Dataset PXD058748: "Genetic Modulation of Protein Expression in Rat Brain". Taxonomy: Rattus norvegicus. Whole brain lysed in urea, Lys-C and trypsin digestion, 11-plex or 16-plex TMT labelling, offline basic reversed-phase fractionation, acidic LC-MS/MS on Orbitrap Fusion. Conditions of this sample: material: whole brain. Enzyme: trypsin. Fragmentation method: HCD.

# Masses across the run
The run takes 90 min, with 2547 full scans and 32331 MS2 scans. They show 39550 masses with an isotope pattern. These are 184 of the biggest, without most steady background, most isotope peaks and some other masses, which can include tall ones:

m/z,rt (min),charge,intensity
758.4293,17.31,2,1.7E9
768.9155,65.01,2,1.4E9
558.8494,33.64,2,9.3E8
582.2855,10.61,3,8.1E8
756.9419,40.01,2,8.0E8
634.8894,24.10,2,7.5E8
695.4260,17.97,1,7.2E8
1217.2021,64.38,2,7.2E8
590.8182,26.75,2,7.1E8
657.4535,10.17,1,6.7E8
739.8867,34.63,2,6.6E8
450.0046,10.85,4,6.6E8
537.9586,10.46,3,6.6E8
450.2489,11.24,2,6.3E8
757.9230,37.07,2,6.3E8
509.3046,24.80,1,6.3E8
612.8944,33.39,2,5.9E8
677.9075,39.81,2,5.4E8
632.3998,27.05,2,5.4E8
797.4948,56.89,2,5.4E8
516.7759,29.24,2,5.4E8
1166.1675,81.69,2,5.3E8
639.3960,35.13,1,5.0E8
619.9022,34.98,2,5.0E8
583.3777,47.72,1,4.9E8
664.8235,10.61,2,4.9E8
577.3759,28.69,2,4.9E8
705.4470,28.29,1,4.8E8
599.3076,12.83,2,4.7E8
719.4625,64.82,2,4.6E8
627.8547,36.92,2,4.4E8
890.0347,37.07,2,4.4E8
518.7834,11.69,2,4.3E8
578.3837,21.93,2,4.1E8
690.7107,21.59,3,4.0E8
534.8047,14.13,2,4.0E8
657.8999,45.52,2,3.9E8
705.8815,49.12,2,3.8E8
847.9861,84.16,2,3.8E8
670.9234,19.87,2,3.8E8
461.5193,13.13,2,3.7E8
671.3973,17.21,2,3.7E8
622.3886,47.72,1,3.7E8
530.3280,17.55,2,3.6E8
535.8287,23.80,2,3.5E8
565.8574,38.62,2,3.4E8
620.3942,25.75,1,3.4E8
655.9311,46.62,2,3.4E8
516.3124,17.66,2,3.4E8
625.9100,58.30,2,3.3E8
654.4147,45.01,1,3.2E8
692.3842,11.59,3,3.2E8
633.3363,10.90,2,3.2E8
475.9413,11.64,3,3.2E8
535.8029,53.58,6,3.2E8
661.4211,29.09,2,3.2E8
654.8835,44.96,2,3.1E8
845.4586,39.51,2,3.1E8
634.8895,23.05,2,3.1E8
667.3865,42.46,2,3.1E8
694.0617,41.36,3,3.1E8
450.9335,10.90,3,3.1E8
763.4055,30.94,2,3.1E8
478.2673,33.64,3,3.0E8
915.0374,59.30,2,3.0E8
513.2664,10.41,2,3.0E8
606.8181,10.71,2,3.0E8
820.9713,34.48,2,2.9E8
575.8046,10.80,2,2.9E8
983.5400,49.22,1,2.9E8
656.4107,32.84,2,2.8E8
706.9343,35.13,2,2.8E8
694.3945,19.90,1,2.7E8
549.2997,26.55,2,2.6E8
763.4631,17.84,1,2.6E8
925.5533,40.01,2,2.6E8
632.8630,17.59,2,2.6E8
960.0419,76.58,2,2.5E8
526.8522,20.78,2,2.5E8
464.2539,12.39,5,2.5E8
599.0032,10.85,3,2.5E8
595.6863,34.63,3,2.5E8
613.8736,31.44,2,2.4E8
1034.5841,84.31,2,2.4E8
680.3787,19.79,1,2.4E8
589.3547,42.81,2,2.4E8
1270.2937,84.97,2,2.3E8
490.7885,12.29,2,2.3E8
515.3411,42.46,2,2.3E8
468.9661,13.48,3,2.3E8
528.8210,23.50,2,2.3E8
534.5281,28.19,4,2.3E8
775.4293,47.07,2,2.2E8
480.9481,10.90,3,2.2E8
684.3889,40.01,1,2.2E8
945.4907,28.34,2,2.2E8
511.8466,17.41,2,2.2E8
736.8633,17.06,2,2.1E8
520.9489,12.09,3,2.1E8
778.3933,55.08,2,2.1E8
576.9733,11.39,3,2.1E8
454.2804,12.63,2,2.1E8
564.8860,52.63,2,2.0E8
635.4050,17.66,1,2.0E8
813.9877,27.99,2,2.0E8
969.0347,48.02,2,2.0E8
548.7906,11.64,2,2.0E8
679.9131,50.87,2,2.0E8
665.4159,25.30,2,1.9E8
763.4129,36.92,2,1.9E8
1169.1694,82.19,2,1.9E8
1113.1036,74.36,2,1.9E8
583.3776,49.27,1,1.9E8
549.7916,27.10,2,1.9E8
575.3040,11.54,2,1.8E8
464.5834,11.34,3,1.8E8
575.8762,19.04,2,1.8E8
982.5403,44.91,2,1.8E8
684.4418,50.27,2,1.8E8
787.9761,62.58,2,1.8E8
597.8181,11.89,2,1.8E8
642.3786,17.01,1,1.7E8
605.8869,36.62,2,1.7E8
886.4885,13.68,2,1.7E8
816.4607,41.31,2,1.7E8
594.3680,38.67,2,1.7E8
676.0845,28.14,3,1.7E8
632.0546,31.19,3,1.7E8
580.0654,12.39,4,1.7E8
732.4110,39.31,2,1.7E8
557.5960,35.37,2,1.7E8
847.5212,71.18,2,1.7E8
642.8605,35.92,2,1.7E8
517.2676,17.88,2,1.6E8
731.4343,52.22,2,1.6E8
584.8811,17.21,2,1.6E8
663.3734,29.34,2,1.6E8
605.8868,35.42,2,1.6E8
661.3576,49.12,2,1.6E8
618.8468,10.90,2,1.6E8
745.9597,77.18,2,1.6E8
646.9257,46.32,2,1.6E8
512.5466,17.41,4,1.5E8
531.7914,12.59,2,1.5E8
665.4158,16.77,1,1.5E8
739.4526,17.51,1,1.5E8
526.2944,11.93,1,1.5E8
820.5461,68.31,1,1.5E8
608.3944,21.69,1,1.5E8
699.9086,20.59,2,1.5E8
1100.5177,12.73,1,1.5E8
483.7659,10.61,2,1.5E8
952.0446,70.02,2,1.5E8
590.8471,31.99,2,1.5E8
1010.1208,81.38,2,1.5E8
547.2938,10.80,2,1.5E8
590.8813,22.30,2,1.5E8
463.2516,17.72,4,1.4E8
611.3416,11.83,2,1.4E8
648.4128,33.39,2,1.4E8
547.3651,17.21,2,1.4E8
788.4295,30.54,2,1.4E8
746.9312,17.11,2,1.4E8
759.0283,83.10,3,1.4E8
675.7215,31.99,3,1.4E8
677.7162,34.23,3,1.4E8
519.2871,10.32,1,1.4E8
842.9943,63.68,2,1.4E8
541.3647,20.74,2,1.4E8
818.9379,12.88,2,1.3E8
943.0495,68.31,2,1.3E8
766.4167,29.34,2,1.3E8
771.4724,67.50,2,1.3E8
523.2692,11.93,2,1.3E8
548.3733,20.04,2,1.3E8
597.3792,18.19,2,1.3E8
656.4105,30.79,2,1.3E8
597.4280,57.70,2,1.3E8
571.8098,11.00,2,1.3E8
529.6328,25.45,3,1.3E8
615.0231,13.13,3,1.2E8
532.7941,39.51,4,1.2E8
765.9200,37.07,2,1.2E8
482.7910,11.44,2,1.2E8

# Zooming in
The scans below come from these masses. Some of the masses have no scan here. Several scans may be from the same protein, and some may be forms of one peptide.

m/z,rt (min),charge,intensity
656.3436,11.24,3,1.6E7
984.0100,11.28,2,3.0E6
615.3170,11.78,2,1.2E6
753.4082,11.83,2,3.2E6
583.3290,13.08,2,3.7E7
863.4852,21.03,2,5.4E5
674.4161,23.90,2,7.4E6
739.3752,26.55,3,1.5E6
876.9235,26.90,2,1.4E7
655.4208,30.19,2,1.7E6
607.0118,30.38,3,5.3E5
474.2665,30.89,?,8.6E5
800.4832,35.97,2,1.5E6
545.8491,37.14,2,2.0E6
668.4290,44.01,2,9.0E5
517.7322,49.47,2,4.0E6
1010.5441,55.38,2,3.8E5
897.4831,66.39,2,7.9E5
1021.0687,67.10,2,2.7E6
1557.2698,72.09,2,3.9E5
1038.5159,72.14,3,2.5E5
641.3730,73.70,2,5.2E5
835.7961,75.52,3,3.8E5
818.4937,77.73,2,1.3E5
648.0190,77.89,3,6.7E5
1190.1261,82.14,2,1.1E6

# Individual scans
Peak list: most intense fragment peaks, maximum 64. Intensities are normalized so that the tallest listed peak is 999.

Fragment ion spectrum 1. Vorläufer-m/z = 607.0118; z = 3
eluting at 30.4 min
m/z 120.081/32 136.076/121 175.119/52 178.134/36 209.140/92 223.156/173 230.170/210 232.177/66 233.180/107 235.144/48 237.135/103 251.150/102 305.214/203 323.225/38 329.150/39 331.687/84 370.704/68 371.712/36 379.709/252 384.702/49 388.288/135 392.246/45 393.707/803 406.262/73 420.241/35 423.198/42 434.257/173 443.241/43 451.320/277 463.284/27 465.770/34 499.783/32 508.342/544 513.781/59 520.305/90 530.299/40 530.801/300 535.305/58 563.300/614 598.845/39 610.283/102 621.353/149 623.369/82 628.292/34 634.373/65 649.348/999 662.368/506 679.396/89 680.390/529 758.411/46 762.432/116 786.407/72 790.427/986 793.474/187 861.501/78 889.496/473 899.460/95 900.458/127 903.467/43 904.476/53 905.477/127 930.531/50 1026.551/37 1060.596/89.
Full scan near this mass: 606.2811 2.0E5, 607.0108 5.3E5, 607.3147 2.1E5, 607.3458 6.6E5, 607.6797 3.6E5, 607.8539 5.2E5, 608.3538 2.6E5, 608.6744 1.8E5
Assigned peaks: 209.140 is VH-CO internal, 223.156 is HI-CO internal, 237.135 is VH internal, 251.150 is HI internal, 305.214 is intact tag, 406.262 is a1, 423.198 is HIGD internal, 434.257 is b1, 451.320 is y1, 465.770 is y6^2+, 508.342 is y2, 513.781 is b6^2+, 535.305 is a2, 563.300 is b2, 623.369 is y3, 634.373 is a3, 662.368 is b3, 680.390 is y4, 762.432 is a4, 790.427 is b4, 793.474 is y5, 861.501 is a5, 889.496 is b5, 930.531 is y6, 1026.551 is b6
Candidates:
#1 [+304.2071]-EEVQVHIGDGK[+304.2071]	99%
Source protein: Plexin-B3 (Plxnb3, D3ZLH5)

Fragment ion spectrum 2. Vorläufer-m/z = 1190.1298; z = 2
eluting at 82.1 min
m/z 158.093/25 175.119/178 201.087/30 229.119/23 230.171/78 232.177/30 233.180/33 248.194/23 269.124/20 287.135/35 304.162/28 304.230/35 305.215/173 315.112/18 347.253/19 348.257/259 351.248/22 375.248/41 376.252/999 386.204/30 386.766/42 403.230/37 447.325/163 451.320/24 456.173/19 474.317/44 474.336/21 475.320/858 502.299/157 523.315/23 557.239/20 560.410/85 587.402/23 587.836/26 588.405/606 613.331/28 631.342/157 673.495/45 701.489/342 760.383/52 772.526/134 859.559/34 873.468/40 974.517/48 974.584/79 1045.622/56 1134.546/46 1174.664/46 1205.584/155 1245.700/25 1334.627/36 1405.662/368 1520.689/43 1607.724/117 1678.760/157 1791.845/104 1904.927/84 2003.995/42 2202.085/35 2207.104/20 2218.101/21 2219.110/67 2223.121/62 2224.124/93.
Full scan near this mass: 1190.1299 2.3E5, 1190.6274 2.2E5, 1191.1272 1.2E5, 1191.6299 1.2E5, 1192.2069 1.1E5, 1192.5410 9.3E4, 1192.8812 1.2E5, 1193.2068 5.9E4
Assigned peaks: 158.093 is y1-NH3, 175.119 is y1, 201.087 is AE internal, 229.119 is EV internal, 287.135 is y2-NH3, 304.162 is y2, 305.215 is intact tag, 348.257 is a1, 376.252 is b1, 386.204 is y3-NH3, 403.230 is y3, 447.325 is a2, 475.320 is b2, 502.299 is y4, 560.410 is a3, 588.405 is b3, 613.331 is y5-H2O, 631.342 is y5, 673.495 is a4, 701.489 is b4, 760.383 is y6, 772.526 is b5, 859.559 is b6, 873.468 is y7, 974.517 is y8, 974.584 is b7, 1045.622 is b8, 1134.546 is y9, 1174.664 is b9, 1205.584 is y10, 1245.700 is b10, 1334.627 is y11, 1405.662 is y12, 1520.689 is y13, 1607.724 is y14, 1678.760 is y15, 1791.845 is y16, 1904.927 is y17, 2003.995 is y18
Candidates:
#1 [+304.2071]-AVLLASDAEAC[+57.0215]TLEEVVER	99%
Source protein: Inverted formin 2 (Inf2, A0ABK0LVR6)

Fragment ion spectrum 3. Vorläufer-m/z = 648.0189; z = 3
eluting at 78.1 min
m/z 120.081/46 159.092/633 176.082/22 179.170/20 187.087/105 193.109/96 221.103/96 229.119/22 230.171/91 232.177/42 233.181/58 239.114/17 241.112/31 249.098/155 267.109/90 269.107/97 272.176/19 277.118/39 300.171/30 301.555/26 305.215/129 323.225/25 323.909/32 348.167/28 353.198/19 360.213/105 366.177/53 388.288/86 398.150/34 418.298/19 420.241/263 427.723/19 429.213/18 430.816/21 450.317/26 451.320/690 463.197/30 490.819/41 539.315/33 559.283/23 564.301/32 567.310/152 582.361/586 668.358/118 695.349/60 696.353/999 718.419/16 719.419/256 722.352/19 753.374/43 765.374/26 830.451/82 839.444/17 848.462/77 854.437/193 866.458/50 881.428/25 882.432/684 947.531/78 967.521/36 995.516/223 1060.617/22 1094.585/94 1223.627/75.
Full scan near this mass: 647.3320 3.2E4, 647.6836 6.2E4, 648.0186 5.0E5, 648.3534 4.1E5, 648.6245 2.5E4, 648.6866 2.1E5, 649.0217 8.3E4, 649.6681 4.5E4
Assigned peaks: 120.081 is Imm-F, 159.092 is Imm-W, 229.119 is VE internal, 239.114 is EH-CO internal, 241.112 is HM-CO internal, 249.098 is EH-H2O internal, 267.109 is EH internal, 269.107 is HM internal, 272.176 is WI-CO internal, 277.118 is FE internal, 300.171 is WI internal, 305.215 is intact tag, 348.167 is VEH-H2O internal, 360.213 is y3^2+, 366.177 is VEH internal, 398.150 is EHM internal, 420.241 is b1, 429.213 is EWI internal, 451.320 is y1, 463.197 is FEW internal, 539.315 is a2, 567.310 is b2, 582.361 is y2, 668.358 is a3, 696.353 is b3, 719.419 is y3, 830.451 is y4-H2O, 848.462 is y4, 854.437 is a4, 882.432 is b4, 947.531 is y5, 967.521 is a5, 995.516 is b5, 1060.617 is y6, 1094.585 is b6, 1223.627 is b7
Candidates:
#1 [+304.2071]-DFEWIVEHMK[+304.2071]	99%
Source protein: Damage-control phosphatase ARMT1 (Armt1, Q6AYT5)

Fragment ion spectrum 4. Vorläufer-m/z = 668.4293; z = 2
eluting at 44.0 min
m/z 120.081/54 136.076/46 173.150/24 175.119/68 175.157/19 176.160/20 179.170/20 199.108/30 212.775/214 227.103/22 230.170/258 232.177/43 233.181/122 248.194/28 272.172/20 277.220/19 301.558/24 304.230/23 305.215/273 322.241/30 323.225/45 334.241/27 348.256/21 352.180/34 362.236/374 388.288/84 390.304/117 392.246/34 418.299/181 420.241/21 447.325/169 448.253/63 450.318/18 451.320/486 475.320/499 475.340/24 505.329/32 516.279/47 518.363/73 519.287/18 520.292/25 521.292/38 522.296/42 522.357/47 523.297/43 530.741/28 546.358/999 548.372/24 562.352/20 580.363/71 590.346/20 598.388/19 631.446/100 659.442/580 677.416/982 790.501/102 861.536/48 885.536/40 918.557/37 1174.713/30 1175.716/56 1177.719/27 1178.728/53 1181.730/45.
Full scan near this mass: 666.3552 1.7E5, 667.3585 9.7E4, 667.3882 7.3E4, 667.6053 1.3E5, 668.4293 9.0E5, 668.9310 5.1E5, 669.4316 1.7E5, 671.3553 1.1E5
Assigned peaks: 199.108 is PE-CO internal, 227.103 is PE internal, 305.215 is intact tag, 334.241 is a1, 362.236 is b1, 447.325 is a2, 451.320 is y1, 475.320 is b2, 518.363 is a3, 546.358 is b3, 562.352 is y2-H2O, 580.363 is y2, 631.446 is a4, 659.442 is b4, 677.416 is y3, 790.501 is y4, 861.536 is y5, 885.536 is b6
Candidates:
#1 [+304.2071]-GIALPEK[+304.2071]	90%
Source protein: Similar to RIKEN cDNA 9330182L06 (Predicted), isoform CRA_a (Elapor2, A6K224)

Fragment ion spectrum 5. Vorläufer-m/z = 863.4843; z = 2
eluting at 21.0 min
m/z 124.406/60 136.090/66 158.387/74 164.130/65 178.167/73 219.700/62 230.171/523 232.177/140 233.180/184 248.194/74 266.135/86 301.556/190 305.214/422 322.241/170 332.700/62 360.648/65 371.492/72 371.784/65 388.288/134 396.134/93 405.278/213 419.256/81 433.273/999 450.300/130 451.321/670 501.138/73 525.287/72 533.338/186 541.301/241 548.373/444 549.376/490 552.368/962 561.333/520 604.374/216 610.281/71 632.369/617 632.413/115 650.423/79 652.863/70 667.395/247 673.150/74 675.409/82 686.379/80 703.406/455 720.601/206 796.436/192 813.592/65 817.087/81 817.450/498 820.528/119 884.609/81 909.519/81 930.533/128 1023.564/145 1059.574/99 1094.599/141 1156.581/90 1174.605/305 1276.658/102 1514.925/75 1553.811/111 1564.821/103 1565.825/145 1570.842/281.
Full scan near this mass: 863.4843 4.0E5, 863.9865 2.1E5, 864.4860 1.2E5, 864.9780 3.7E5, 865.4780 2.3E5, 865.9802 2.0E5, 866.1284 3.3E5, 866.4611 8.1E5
Assigned peaks: 305.214 is intact tag, 405.278 is a1, 433.273 is b1, 451.321 is y1, 533.338 is a2, 552.368 is y2, 561.333 is b2, 604.374 is a3, 632.369 is b3, 667.395 is y3, 675.409 is a4, 686.379 is b4-NH3, 703.406 is b4, 796.436 is y4, 817.450 is b5, 909.519 is y5, 930.533 is b6, 1023.564 is y6, 1059.574 is b7, 1094.599 is y7, 1174.605 is b8
Candidates:
#1 [+304.2071]-QQAANLEDTK[+304.2071]	99%
Source protein: Roundabout guidance receptor 2 (Robo2, A0ABK0LCL0)

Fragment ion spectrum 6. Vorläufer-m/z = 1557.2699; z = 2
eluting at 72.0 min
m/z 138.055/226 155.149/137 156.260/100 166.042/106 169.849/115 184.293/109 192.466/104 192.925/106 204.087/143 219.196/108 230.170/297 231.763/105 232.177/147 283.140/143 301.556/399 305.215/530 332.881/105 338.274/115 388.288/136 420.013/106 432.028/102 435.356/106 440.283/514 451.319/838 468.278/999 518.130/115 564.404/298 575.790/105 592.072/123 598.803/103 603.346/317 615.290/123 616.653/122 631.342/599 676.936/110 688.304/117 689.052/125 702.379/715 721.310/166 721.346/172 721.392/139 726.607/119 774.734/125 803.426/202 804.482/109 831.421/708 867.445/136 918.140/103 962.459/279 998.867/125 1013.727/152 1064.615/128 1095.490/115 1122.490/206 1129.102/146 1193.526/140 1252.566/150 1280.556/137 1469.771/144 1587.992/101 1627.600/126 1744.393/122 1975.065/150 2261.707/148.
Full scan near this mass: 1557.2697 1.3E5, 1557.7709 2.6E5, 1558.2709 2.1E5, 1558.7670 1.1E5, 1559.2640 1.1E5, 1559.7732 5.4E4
Assigned peaks: 283.140 is PGQ internal, 305.215 is intact tag, 440.283 is a1, 451.319 is y1, 468.278 is b1, 564.404 is y2, 603.346 is a2, 631.342 is b2, 702.379 is b3, 803.426 is a4, 804.482 is y4-H2O, 831.421 is b4, 962.459 is b5, 1064.615 is y6, 1122.490 is b6, 1193.526 is b7, 1252.566 is a8, 1280.556 is b8
Candidates:
#1 [+304.2071]-YYAEMC[+57.0215]ASPGQSDTALLEEELK[+304.2071]	99%
Source protein: RCG40012, isoform CRA_a (Pgm2l1, A6I6M0)

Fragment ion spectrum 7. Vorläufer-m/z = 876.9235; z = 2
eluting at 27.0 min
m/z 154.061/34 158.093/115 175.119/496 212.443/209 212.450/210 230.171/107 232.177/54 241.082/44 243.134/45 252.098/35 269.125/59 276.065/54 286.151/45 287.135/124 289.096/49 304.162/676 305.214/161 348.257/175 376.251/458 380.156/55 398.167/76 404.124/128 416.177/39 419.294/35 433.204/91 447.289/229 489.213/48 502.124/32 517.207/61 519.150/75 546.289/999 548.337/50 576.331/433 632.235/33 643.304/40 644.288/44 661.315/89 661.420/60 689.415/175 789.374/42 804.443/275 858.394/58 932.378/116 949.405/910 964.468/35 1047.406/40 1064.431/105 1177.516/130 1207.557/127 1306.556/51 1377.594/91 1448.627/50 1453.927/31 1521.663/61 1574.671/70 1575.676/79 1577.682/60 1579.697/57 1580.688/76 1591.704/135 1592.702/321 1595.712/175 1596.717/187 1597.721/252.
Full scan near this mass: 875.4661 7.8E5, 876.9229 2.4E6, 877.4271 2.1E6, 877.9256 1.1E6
Assigned peaks: 158.093 is y1-NH3, 175.119 is y1, 243.134 is EI internal, 276.065 is DC[+57.0215] internal, 286.151 is y2-H2O, 287.135 is y2-NH3, 289.096 is C[+57.0215]Q internal, 304.162 is y2, 305.214 is intact tag, 348.257 is a1, 376.251 is b1, 404.124 is DC[+57.0215]Q internal, 416.177 is y3-NH3, 419.294 is a2, 433.204 is y3, 447.289 is b2, 517.207 is IDC[+57.0215]Q internal, 519.150 is DC[+57.0215]QD internal, 546.289 is y4, 548.337 is a3, 576.331 is b3, 643.304 is y5-H2O, 644.288 is y5-NH3, 661.315 is y5, 661.420 is a4, 689.415 is b4, 789.374 is y6, 804.443 is b5, 932.378 is y7-NH3, 949.405 is y7, 964.468 is b6, 1047.406 is y8-NH3, 1064.431 is y8, 1177.516 is y9, 1207.557 is b8, 1306.556 is y10, 1377.594 is y11
Candidates:
#1 [+304.2071]-AAEIDC[+57.0215]QDIEER	99%
Source protein: Spectrin beta chain (LOC314251, A6HCB4)

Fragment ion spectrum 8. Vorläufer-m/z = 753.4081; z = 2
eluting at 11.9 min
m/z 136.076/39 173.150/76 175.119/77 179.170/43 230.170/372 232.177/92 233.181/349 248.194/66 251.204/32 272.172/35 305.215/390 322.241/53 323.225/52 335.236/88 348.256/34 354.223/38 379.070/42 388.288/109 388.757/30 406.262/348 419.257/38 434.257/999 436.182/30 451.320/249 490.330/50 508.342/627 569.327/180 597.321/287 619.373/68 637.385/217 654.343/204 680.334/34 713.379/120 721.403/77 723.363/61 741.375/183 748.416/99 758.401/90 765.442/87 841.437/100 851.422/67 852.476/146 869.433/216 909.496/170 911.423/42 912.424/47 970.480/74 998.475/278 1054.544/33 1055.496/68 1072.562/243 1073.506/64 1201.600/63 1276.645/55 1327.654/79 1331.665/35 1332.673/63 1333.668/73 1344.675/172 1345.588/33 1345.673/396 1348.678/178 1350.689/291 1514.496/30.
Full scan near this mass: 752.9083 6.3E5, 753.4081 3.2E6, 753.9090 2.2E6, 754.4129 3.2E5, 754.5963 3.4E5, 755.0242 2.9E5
Assigned peaks: 136.076 is Imm-Y, 305.215 is intact tag, 406.262 is a1, 434.257 is b1, 436.182 is YGSQ internal, 451.320 is y1, 490.330 is y2-H2O, 508.342 is y2, 569.327 is a2, 597.321 is b2, 619.373 is y3-H2O, 637.385 is y3, 654.343 is b3, 713.379 is a4, 723.363 is b4-H2O, 741.375 is b4, 748.416 is y4-NH3, 765.442 is y4, 841.437 is a5, 851.422 is b5-H2O, 852.476 is y5, 869.433 is b5, 909.496 is y6, 970.480 is a6, 998.475 is b6, 1054.544 is y7-H2O, 1055.496 is b7, 1072.562 is y7
Candidates:
#1 [+304.2071]-EYGSQEGK[+304.2071]	99%
Source protein: RNA-binding protein 10 (Rbm10, P70501)

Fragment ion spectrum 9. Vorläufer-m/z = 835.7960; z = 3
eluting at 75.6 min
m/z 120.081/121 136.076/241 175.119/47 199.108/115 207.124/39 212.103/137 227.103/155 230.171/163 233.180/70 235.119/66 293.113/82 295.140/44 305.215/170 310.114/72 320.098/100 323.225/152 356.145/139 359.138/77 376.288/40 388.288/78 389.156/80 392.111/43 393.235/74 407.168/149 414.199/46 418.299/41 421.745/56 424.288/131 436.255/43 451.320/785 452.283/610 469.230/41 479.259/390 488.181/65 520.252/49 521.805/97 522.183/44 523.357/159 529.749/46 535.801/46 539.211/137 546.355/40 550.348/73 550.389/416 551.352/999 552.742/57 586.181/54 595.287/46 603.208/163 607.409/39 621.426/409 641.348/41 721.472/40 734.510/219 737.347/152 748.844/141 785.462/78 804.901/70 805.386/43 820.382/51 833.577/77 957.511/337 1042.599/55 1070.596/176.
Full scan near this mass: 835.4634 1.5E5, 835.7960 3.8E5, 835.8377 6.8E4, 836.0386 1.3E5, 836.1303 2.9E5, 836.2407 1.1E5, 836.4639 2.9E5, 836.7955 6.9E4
Assigned peaks: 120.081 is Imm-F, 207.124 is PH-CO internal, 212.103 is PN internal, 235.119 is PH internal, 305.215 is intact tag, 310.114 is HGD internal, 359.138 is PNM[+15.9949] internal, 392.111 is M[+15.9949]ED internal, 393.235 is b4^2+, 407.168 is PHGD internal, 421.745 is b5^2+, 424.288 is a1, 451.320 is y1, 452.283 is b1, 479.259 is b6^2+, 488.181 is PNM[+15.9949]E internal, 520.252 is PHGDI internal, 523.357 is a2, 535.801 is b7^2+, 550.389 is y2, 551.352 is b2, 603.208 is PNM[+15.9949]ED internal, 621.426 is y3, 641.348 is b9^2+, 734.510 is y4, 785.462 is b4, 833.577 is y5, 957.511 is b6, 1042.599 is a7, 1070.596 is b7
Candidates:
#1 [+304.2071]-FVPHGDIPNM[+15.9949]EDVLAVK[+304.2071]	99%
Source protein: Leucine-rich repeat LGI family, member 2 (Lgi2, B5DF14)

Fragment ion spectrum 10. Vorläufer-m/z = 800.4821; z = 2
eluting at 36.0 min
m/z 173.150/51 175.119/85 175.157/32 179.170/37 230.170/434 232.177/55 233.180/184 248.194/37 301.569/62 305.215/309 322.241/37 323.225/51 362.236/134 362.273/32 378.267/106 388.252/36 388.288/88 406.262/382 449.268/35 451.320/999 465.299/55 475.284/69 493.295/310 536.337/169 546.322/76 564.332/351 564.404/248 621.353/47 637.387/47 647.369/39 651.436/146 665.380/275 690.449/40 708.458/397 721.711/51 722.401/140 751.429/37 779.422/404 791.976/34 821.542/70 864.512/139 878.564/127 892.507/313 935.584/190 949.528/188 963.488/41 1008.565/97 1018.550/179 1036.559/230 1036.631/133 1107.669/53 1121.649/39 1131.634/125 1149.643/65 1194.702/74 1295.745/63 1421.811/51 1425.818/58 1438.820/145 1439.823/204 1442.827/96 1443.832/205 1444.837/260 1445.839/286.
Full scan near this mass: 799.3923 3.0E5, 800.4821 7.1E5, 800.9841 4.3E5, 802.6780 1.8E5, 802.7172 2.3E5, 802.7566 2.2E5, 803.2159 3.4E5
Assigned peaks: 305.215 is intact tag, 378.267 is a1, 406.262 is b1, 451.320 is y1, 465.299 is a2, 475.284 is b2-H2O, 493.295 is b2, 536.337 is a3, 546.322 is b3-H2O, 564.332 is b3, 564.404 is y2, 637.387 is a4, 647.369 is b4-H2O, 651.436 is y3, 665.380 is b4, 690.449 is y4-H2O, 708.458 is y4, 722.401 is b5, 751.429 is a6, 779.422 is b6, 791.976 is precursor-NH3^2+, 821.542 is y5, 864.512 is a7, 878.564 is y6, 892.507 is b7, 935.584 is y7, 949.528 is b8, 1008.565 is a9, 1018.550 is b9-H2O, 1036.559 is b9, 1036.631 is y8, 1107.669 is y9, 1121.649 is a10, 1131.634 is b10-H2O, 1149.643 is b10, 1194.702 is y10
Candidates:
#1 [+304.2071]-TSATGGLGSIK[+304.2071]	99%
Source protein: Neurofibromin (Nf1, P97526)

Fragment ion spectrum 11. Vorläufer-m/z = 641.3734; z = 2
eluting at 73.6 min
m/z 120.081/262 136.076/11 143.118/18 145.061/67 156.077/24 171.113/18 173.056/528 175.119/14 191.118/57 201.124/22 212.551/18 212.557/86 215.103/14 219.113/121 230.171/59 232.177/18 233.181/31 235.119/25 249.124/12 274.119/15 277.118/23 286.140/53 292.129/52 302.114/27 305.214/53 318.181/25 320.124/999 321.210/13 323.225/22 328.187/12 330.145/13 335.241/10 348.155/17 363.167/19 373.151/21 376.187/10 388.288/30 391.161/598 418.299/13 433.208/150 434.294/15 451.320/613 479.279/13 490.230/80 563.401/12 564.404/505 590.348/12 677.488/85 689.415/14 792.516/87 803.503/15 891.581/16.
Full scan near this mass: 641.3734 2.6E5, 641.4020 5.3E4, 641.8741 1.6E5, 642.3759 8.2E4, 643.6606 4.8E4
Assigned peaks: 136.076 is Imm-Y, 143.118 is AV-CO internal, 171.113 is AV internal, 292.129 is a2, 302.114 is b2-H2O, 305.214 is intact tag, 320.124 is b2, 328.187 is VVE internal, 363.167 is a3, 373.151 is b3-H2O, 391.161 is b3, 434.294 is y1-NH3, 451.320 is y1, 490.230 is b4, 564.404 is y2, 792.516 is y4, 891.581 is y5
Candidates:
#1 [+42.0106]-NYAVVELK[+304.2071]	95%
Source protein: Sodium/potassium-transporting ATPase subunit beta-1-interacting protein (Nkain2, A0ABK0L100)

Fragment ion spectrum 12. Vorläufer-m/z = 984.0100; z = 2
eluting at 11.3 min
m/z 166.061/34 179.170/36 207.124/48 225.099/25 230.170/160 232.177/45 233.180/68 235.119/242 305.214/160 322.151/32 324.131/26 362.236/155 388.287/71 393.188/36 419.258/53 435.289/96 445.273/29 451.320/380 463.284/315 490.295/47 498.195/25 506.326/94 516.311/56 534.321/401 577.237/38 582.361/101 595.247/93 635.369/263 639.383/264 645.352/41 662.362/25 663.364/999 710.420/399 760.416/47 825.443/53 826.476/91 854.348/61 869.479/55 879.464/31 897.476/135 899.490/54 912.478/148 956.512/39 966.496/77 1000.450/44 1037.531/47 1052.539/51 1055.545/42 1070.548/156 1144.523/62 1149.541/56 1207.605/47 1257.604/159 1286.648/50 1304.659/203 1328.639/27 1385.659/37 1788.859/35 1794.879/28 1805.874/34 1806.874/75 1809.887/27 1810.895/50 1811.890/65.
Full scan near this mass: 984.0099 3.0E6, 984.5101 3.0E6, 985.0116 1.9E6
Assigned peaks: 207.124 is PH-CO internal, 225.099 is HS internal, 235.119 is PH internal, 305.214 is intact tag, 322.151 is PHS internal, 362.236 is b1, 393.188 is PHSA internal, 435.289 is a2, 445.273 is b2-H2O, 451.320 is y1, 463.284 is b2, 506.326 is a3, 516.311 is b3-H2O, 534.321 is b3, 582.361 is y2, 595.247 is PHSASD internal, 635.369 is a4, 639.383 is y3, 645.352 is b4-H2O, 663.364 is b4, 710.420 is y4, 760.416 is b5, 825.443 is y5, 869.479 is a6, 879.464 is b6-H2O, 897.476 is b6, 912.478 is y6, 966.496 is b7-H2O, 1037.531 is b8-H2O, 1052.539 is y8-H2O, 1055.545 is b8, 1070.548 is y8, 1207.605 is y9, 1257.604 is b10, 1286.648 is y10-H2O, 1304.659 is y10, 1328.639 is b11, 1385.659 is b12
Candidates:
#1 [+304.2071]-GTAEPHSASDAGMK[+304.2071]	99%
Source protein: Lysophosphatidylserine lipase ABHD12 (Abhd12, Q6AYT7)

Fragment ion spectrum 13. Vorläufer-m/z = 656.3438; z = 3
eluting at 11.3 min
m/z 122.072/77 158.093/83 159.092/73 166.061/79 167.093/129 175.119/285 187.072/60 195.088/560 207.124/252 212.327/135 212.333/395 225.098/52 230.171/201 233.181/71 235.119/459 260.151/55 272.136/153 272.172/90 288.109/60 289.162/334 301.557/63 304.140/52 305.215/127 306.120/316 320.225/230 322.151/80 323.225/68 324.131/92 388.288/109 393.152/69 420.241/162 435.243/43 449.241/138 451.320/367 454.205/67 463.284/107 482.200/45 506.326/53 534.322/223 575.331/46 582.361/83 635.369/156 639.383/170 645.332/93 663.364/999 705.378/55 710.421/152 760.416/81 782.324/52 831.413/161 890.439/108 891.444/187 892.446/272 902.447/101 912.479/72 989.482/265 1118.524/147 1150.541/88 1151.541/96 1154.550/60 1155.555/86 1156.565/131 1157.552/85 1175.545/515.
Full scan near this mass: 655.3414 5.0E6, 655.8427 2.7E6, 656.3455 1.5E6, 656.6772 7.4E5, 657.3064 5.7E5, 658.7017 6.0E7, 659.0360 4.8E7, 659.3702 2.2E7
The same neutral mass as scan 12, at another charge and at about the same time. Shared peaks include that scan's b3, b4, b5, y1, y2, y3, y4 and y6.
Assigned peaks: 304.140 is PHS-H2O internal, 305.215 is intact tag, 322.151 is PHS internal, 449.241 is b6^2+, 451.320 is y1, 463.284 is b2, 506.326 is a3, 534.322 is b3, 582.361 is y2, 635.369 is a4, 639.383 is y3, 663.364 is b4, 710.421 is y4, 760.416 is b5, 912.479 is y6
Candidates:
#1 [+304.2071]-GTAEPHSASDAGMK[+304.2071]	99%
Source protein: Lysophosphatidylserine lipase ABHD12 (Abhd12, Q6AYT7)

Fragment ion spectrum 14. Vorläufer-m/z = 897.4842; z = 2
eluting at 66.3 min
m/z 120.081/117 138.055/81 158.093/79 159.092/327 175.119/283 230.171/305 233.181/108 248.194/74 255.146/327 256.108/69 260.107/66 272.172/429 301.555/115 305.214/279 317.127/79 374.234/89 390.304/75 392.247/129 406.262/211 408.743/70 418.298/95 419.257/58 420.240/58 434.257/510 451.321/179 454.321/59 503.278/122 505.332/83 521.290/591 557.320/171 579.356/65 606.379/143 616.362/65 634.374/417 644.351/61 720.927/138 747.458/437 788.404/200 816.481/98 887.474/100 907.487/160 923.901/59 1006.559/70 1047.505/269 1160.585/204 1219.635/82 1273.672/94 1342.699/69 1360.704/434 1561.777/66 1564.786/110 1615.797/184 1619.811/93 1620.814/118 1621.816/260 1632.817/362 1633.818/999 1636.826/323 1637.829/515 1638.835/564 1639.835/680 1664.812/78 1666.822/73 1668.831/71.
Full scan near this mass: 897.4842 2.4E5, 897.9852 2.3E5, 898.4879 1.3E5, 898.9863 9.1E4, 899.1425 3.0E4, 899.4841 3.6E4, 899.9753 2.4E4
Assigned peaks: 158.093 is y1-NH3, 159.092 is Imm-W, 175.119 is y1, 255.146 is y2-NH3, 260.107 is C[+57.0215]V internal, 272.172 is y2, 305.214 is intact tag, 317.127 is C[+57.0215]VG internal, 406.262 is a1, 434.257 is b1, 503.278 is b2-H2O, 521.290 is b2, 557.320 is y4, 606.379 is a3, 616.362 is b3-H2O, 634.374 is b3, 644.351 is y5, 747.458 is b4, 788.404 is y7, 887.474 is y8, 907.487 is b5, 1006.559 is b6, 1047.505 is y9, 1160.585 is y10, 1219.635 is b9-H2O, 1273.672 is y11, 1342.699 is y12-H2O, 1360.704 is y12
Candidates:
#1 [+304.2071]-ESIIC[+57.0215]VGSSWVPR	99%
Source protein: Leucine-rich repeat LGI family, member 2 (Lgi2, B5DF14)

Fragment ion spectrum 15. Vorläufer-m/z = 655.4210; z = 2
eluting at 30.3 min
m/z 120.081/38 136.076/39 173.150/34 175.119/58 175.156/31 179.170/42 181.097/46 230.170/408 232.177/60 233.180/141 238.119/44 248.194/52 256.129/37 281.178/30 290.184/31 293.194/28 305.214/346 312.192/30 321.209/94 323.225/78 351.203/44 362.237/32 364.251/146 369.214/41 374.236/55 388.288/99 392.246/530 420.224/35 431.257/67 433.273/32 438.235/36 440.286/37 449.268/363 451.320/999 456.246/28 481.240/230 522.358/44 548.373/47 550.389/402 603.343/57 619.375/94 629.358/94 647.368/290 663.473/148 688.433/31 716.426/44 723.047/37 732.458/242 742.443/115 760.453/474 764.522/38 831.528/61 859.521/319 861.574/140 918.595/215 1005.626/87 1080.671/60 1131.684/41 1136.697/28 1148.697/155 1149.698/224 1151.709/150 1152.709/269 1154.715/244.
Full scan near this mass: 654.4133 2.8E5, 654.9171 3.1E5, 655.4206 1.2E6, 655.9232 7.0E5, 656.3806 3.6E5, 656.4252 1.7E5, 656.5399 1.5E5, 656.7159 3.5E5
Assigned peaks: 238.119 is GPT-H2O internal, 256.129 is GPT internal, 305.214 is intact tag, 312.192 is PTL internal, 364.251 is a1, 369.214 is GPTL internal, 392.246 is b1, 431.257 is b2-H2O, 449.268 is b2, 451.320 is y1, 550.389 is y2, 619.375 is a4, 629.358 is b4-H2O, 647.368 is b4, 663.473 is y3, 732.458 is a5, 742.443 is b5-H2O, 760.453 is b5, 764.522 is y4, 831.528 is a6, 859.521 is b6, 861.574 is y5, 918.595 is y6
Candidates:
#1 [+304.2071]-SGPTLVK[+304.2071]	99%
Source protein: Myocardin related transcription factor B (Mrtfb, A0A8I6GJE3)

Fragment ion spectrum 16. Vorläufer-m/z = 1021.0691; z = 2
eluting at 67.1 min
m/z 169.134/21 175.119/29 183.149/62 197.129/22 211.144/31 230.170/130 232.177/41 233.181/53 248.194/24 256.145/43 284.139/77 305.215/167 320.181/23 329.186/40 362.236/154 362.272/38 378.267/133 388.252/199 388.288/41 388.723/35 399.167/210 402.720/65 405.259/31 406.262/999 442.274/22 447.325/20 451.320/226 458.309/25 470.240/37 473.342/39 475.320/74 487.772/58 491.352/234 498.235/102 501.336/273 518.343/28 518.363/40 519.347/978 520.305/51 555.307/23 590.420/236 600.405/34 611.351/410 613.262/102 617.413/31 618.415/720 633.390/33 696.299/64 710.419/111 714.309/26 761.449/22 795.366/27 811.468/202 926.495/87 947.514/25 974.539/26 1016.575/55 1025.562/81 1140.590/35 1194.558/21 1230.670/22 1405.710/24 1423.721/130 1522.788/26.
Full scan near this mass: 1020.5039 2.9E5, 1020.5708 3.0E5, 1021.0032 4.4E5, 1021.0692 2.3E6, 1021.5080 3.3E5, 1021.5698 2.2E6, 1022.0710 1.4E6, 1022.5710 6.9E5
Assigned peaks: 169.134 is VP-CO internal, 197.129 is VP internal, 256.145 is PW-CO internal, 284.139 is PW internal, 305.215 is intact tag, 378.267 is a1, 399.167 is PWD internal, 406.262 is b1, 451.320 is y1, 491.352 is a2, 498.235 is VPWD internal, 501.336 is b2-H2O, 519.347 is b2, 590.420 is a3, 600.405 is b3-H2O, 611.351 is y2, 613.262 is PWDVD internal, 618.415 is b3, 710.419 is y3, 714.309 is PWDVDT internal, 811.468 is y4, 926.495 is y5, 1016.575 is b6, 1025.562 is y6, 1140.590 is y7, 1230.670 is b8, 1405.710 is y9-H2O, 1423.721 is y9, 1522.788 is y10
Candidates:
#1 [+304.2071]-TIVPWDVDTVC[+57.0215]K[+304.2071]	99%
Source protein: 2-oxoisovalerate dehydrogenase subunit beta, mitochondrial (Bckdhb, P35738)

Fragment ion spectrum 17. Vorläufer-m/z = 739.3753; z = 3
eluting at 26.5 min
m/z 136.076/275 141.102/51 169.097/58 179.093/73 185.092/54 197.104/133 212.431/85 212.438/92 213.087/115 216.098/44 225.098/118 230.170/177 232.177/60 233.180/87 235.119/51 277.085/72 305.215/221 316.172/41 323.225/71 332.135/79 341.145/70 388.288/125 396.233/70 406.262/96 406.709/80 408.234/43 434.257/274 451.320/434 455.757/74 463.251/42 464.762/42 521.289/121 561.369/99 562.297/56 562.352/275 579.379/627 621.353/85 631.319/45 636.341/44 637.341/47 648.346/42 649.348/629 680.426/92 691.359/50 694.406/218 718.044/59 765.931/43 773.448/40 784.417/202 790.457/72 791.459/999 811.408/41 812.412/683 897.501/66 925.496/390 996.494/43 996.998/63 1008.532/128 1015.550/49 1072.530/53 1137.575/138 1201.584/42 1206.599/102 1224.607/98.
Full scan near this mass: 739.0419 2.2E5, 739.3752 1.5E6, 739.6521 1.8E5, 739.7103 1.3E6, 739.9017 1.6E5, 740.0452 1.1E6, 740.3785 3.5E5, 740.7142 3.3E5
Assigned peaks: 136.076 is Imm-Y, 185.092 is PD-CO internal, 197.104 is SH-CO internal, 213.087 is PD internal, 216.098 is SQ internal, 225.098 is SH internal, 235.119 is HP internal, 277.085 is M[+15.9949]E internal, 305.215 is intact tag, 341.145 is PDQ internal, 396.233 is y4^2+, 406.262 is a1, 434.257 is b1, 451.320 is y1, 455.757 is y5-H2O^2+, 464.762 is y5^2+, 521.289 is b2, 561.369 is y2-H2O, 562.352 is y2-NH3, 579.379 is y2, 621.353 is a3, 649.348 is b3, 694.406 is y3, 718.044 is precursor-CH4SO^3+, 773.448 is y4-H2O, 784.417 is a4, 791.459 is y4, 812.412 is b4, 897.501 is a5, 925.496 is b5, 1008.532 is b6-CH4SO, 1015.550 is y6, 1072.530 is b6, 1137.575 is b7-CH4SO, 1201.584 is b7, 1224.607 is b8-CH4SO
Candidates:
#1 [+304.2071]-ESQYLM[+15.9949]ESHPDQK[+304.2071]	99%
Source protein: Spectrin beta chain (LOC314251, A6HCB4)

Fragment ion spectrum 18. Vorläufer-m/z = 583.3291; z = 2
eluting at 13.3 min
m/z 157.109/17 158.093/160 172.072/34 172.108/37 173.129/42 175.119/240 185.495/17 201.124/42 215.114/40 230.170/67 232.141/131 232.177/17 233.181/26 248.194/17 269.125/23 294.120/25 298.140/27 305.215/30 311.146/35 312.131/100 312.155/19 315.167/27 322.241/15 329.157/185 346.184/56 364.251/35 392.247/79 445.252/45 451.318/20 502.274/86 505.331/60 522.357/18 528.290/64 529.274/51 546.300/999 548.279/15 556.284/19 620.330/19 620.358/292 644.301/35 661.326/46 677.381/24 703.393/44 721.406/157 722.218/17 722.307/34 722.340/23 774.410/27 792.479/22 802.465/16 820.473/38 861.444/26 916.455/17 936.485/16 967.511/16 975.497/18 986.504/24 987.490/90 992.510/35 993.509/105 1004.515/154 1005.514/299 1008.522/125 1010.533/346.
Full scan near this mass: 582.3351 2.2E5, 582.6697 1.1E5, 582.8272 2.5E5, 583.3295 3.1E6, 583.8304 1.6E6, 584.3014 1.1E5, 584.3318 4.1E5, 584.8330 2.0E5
Assigned peaks: 157.109 is y1-H2O, 158.093 is y1-NH3, 172.072 is NG internal, 173.129 is TV-CO internal, 175.119 is y1, 201.124 is TV internal, 215.114 is y2-NH3, 232.141 is y2, 305.215 is intact tag, 315.167 is TVN internal, 329.157 is y3-NH3, 346.184 is y3, 364.251 is a1, 392.247 is b1, 445.252 is y4, 505.331 is b2, 528.290 is y5-H2O, 529.274 is y5-NH3, 546.300 is y5, 620.358 is b3, 644.301 is y6-NH3, 661.326 is y6, 703.393 is b4-H2O, 721.406 is b4, 774.410 is y7, 792.479 is a5, 802.465 is b5-H2O, 820.473 is b5
Candidates:
#1 [+304.2071]-SLDTVNGR	99%
Source protein: Inositol polyphosphate-4-phosphatase type I A (Inpp4a, Q62784)

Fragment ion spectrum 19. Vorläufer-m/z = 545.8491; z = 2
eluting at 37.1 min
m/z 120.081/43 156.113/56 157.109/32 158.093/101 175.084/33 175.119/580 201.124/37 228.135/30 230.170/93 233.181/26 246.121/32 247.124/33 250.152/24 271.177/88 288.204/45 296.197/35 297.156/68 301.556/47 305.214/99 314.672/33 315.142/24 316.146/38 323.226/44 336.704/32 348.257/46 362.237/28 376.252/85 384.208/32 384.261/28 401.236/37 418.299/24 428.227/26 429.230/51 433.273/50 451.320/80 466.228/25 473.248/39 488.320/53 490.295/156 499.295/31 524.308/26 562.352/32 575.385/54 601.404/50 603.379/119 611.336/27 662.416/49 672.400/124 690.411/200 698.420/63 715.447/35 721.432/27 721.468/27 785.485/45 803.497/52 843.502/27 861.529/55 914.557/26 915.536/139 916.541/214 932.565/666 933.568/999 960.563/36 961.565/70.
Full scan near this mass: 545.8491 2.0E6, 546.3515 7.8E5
Assigned peaks: 157.109 is y1-H2O, 158.093 is y1-NH3, 175.119 is y1, 271.177 is y2-NH3, 288.204 is y2, 305.214 is intact tag, 348.257 is a1, 376.252 is b1, 384.261 is y3-NH3, 488.320 is y4, 490.295 is b2, 575.385 is a3, 601.404 is y5, 603.379 is b3, 662.416 is a4, 672.400 is b4-H2O, 690.411 is b4, 698.420 is y6-NH3, 715.447 is y6, 785.485 is b5-H2O, 803.497 is b5
Candidates:
#1 [+304.2071]-ANLSLLR	85%
Source protein: Splicing factor proline and glutamine rich (Sfpq, A0ABZ3NND6)

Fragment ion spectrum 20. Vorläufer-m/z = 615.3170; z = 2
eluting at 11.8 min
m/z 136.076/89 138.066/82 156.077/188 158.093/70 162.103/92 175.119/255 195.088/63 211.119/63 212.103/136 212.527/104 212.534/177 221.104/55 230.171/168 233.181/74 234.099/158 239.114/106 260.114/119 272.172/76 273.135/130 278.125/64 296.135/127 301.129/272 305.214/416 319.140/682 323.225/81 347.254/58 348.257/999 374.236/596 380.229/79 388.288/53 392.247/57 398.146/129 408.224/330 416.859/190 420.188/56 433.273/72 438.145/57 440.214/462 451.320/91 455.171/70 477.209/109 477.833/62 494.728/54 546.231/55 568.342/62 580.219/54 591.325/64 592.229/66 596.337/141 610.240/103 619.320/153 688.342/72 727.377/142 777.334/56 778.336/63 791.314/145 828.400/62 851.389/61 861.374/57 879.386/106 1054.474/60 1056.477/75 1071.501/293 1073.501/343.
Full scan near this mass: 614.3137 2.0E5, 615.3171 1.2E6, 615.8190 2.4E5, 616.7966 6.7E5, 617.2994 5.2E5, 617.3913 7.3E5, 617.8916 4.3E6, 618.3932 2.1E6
Assigned peaks: 136.076 is Imm-Y, 158.093 is y1-NH3, 175.119 is y1, 305.214 is intact tag, 433.273 is b2, 568.342 is a3, 596.337 is b3, 727.377 is b4
Candidates:
#1 [+304.2071]-GAYMAQER	55%
Source protein: Proline dehydrogenase (Prodh, F1MAR6), if the peptide is right

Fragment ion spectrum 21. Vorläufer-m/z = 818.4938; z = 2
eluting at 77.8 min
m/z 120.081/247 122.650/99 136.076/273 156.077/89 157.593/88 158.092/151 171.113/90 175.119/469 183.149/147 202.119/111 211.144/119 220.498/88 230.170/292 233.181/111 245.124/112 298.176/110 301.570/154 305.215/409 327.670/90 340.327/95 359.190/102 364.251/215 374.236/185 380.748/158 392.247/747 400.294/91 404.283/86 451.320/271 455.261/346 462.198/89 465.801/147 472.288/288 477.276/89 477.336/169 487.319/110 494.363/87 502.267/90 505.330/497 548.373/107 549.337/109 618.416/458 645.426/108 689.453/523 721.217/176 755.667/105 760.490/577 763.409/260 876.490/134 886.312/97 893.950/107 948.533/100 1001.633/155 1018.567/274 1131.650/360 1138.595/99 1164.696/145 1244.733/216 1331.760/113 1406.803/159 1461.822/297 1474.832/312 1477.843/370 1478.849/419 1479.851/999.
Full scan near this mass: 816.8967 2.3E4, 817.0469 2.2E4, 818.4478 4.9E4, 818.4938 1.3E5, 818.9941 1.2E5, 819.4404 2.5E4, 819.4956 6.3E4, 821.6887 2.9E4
Assigned peaks: 136.076 is Imm-Y, 158.092 is y1-NH3, 171.113 is IG internal, 175.119 is y1, 183.149 is PL-CO internal, 211.144 is PL internal, 245.124 is y2-NH3, 298.176 is PLS internal, 305.215 is intact tag, 364.251 is a1, 392.247 is b1, 455.261 is y4-NH3, 472.288 is y4, 477.336 is a2, 487.319 is b2-H2O, 505.330 is b2, 618.416 is b3, 689.453 is b4, 760.490 is b5, 763.409 is y7, 876.490 is y8, 1001.633 is b8, 1018.567 is y10, 1131.650 is y11, 1164.696 is b9, 1244.733 is y12
Candidates:
#1 [+304.2071]-SILAAIGAYPLSR	99%
Source protein: Neuron-specific vesicular protein calcyon (Caly, P58821)

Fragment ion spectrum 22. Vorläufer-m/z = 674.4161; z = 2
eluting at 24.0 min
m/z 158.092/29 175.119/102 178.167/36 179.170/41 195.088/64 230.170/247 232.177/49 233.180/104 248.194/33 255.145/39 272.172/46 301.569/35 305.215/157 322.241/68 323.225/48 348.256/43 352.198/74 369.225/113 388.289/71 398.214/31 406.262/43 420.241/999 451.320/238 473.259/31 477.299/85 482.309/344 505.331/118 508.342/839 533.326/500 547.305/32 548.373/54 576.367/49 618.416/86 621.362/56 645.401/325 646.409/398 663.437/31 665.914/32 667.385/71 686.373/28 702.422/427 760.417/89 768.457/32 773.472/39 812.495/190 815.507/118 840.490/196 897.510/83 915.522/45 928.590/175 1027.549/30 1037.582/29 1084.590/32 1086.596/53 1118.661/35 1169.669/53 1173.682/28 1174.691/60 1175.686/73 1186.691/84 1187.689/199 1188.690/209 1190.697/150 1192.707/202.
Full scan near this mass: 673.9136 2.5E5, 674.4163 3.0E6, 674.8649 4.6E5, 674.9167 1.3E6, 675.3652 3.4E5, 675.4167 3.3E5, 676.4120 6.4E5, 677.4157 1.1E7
Assigned peaks: 195.088 is GH internal, 305.215 is intact tag, 420.241 is b1, 451.320 is y1, 505.331 is a2, 508.342 is y2, 533.326 is b2, 618.416 is a3, 645.401 is y3, 646.409 is b3, 702.422 is y4, 812.495 is a5, 815.507 is y5, 840.490 is b5, 897.510 is b6, 928.590 is y6
Candidates:
#1 [+304.2071]-DLLGHGK[+304.2071]	85%
Source protein: RCG40012, isoform CRA_a (Pgm2l1, A6I6M0)

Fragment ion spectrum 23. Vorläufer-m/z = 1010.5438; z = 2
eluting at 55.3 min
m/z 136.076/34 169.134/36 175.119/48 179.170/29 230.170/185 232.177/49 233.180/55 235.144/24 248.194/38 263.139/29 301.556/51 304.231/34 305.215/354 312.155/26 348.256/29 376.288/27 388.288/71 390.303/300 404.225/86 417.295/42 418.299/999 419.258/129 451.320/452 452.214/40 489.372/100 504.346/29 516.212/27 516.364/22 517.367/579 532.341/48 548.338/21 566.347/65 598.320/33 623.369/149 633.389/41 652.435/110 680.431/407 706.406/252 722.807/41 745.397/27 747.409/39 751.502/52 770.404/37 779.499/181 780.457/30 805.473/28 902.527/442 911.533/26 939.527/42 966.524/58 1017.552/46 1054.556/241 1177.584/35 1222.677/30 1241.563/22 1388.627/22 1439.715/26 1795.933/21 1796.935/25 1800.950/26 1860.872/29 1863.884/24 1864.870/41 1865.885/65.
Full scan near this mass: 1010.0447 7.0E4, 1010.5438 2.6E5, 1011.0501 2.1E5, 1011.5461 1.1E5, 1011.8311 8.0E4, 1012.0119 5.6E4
Assigned peaks: 136.076 is Imm-Y, 235.144 is VY-CO internal, 263.139 is VY internal, 305.215 is intact tag, 312.155 is DPV internal, 390.303 is a1, 418.299 is b1, 451.320 is y1, 489.372 is a2, 516.212 is PVM[+15.9949]GD internal, 517.367 is b2, 548.338 is y2-H2O, 566.347 is y2, 623.369 is y3, 652.435 is a3, 680.431 is b3, 706.406 is y4-CH4SO, 751.502 is a4, 770.404 is y4, 779.499 is b4, 805.473 is y5-CH4SO, 902.527 is y6-CH4SO, 911.533 is a5, 939.527 is b5, 966.524 is y6, 1017.552 is y7-CH4SO, 1054.556 is b6, 1177.584 is y8-CH4SO, 1439.715 is y10-CH4SO
Candidates:
#1 [+304.2071]-LVYVC[+57.0215]DPVM[+15.9949]GDK[+304.2071]	99%
Source protein: Pyridoxal kinase (Pdxk, O35331)
Probably co-isolated: [+304.2071]-NITFFSTNC[+57.0215]VEGTAR [z=2] - 175.119 is y1, 404.225 is y4, 532.341 is b2, 633.389 is b3, 780.457 is b4, 1241.563 is y11, 1388.627 is y12

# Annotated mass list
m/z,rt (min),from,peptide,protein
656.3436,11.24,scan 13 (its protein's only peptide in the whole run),[+304.2071]-GTAEPHSASDAGMK[+304.2071],Abhd12 (rests on one peptide)
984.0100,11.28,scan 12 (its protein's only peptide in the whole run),[+304.2071]-GTAEPHSASDAGMK[+304.2071],Abhd12 (rests on one peptide)
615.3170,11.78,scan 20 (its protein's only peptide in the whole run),[+304.2071]-GAYMAQER (uncertain),"Prodh, if the peptide is right (rests on one peptide)"
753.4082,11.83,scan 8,[+304.2071]-EYGSQEGK[+304.2071],Rbm10
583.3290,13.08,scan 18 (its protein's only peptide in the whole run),[+304.2071]-SLDTVNGR,Inpp4a (rests on one peptide)
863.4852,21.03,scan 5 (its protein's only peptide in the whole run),[+304.2071]-QQAANLEDTK[+304.2071],Robo2 (rests on one peptide)
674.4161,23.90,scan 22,[+304.2071]-DLLGHGK[+304.2071],Pgm2l1
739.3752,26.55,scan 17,[+304.2071]-ESQYLM[+15.9949]ESHPDQK[+304.2071],Spectrin beta chain (A6HCB4)
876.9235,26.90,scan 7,[+304.2071]-AAEIDC[+57.0215]QDIEER,Spectrin beta chain (A6HCB4)
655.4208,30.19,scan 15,[+304.2071]-SGPTLVK[+304.2071],Mrtfb
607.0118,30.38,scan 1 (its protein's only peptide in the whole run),[+304.2071]-EEVQVHIGDGK[+304.2071],Plxnb3 (rests on one peptide)
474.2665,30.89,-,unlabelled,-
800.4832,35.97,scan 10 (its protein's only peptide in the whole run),[+304.2071]-TSATGGLGSIK[+304.2071],Nf1 (rests on one peptide)
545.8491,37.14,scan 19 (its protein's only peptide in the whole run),[+304.2071]-ANLSLLR,Sfpq (rests on one peptide)
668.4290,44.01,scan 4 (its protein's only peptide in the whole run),[+304.2071]-GIALPEK[+304.2071],Elapor2 (rests on one peptide)
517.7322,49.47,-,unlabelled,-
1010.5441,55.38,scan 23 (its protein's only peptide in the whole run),[+304.2071]-LVYVC[+57.0215]DPVM[+15.9949]GDK[+304.2071],Pdxk (rests on one peptide)
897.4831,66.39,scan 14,[+304.2071]-ESIIC[+57.0215]VGSSWVPR,Lgi2
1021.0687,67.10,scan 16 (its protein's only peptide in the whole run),[+304.2071]-TIVPWDVDTVC[+57.0215]K[+304.2071],Bckdhb (rests on one peptide)
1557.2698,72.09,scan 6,[+304.2071]-YYAEMC[+57.0215]ASPGQSDTALLEEELK[+304.2071],Pgm2l1
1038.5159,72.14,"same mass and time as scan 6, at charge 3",[+304.2071]-YYAEMC[+57.0215]ASPGQSDTALLEEELK[+304.2071],Pgm2l1
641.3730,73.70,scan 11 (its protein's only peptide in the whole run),[+42.0106]-NYAVVELK[+304.2071],Nkain2 (rests on one peptide)
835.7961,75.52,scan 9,[+304.2071]-FVPHGDIPNM[+15.9949]EDVLAVK[+304.2071],Lgi2
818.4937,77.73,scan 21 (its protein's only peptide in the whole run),[+304.2071]-SILAAIGAYPLSR,Caly (rests on one peptide)
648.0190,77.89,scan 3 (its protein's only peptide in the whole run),[+304.2071]-DFEWIVEHMK[+304.2071],Armt1 (rests on one peptide)
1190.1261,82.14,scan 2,[+304.2071]-AVLLASDAEAC[+57.0215]TLEEVVER,Inf2

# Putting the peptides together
- Scans 6 and 22: 2 peptides of RCG40012, isoform CRA_a (Pgm2l1, A6I6M0). These scans cover residues 420-426 and 577-598 of its 621 residues.
- Scans 7 and 17: 2 peptides of Spectrin beta chain (LOC314251, A6HCB4). These scans cover residues 1017-1029 and 1557-1568 of its 2347 residues.
- Scans 9 and 14: 2 peptides of Leucine-rich repeat LGI family, member 2 (Lgi2, B5DF14). These scans cover residues 42-54 and 405-421 of its 542 residues.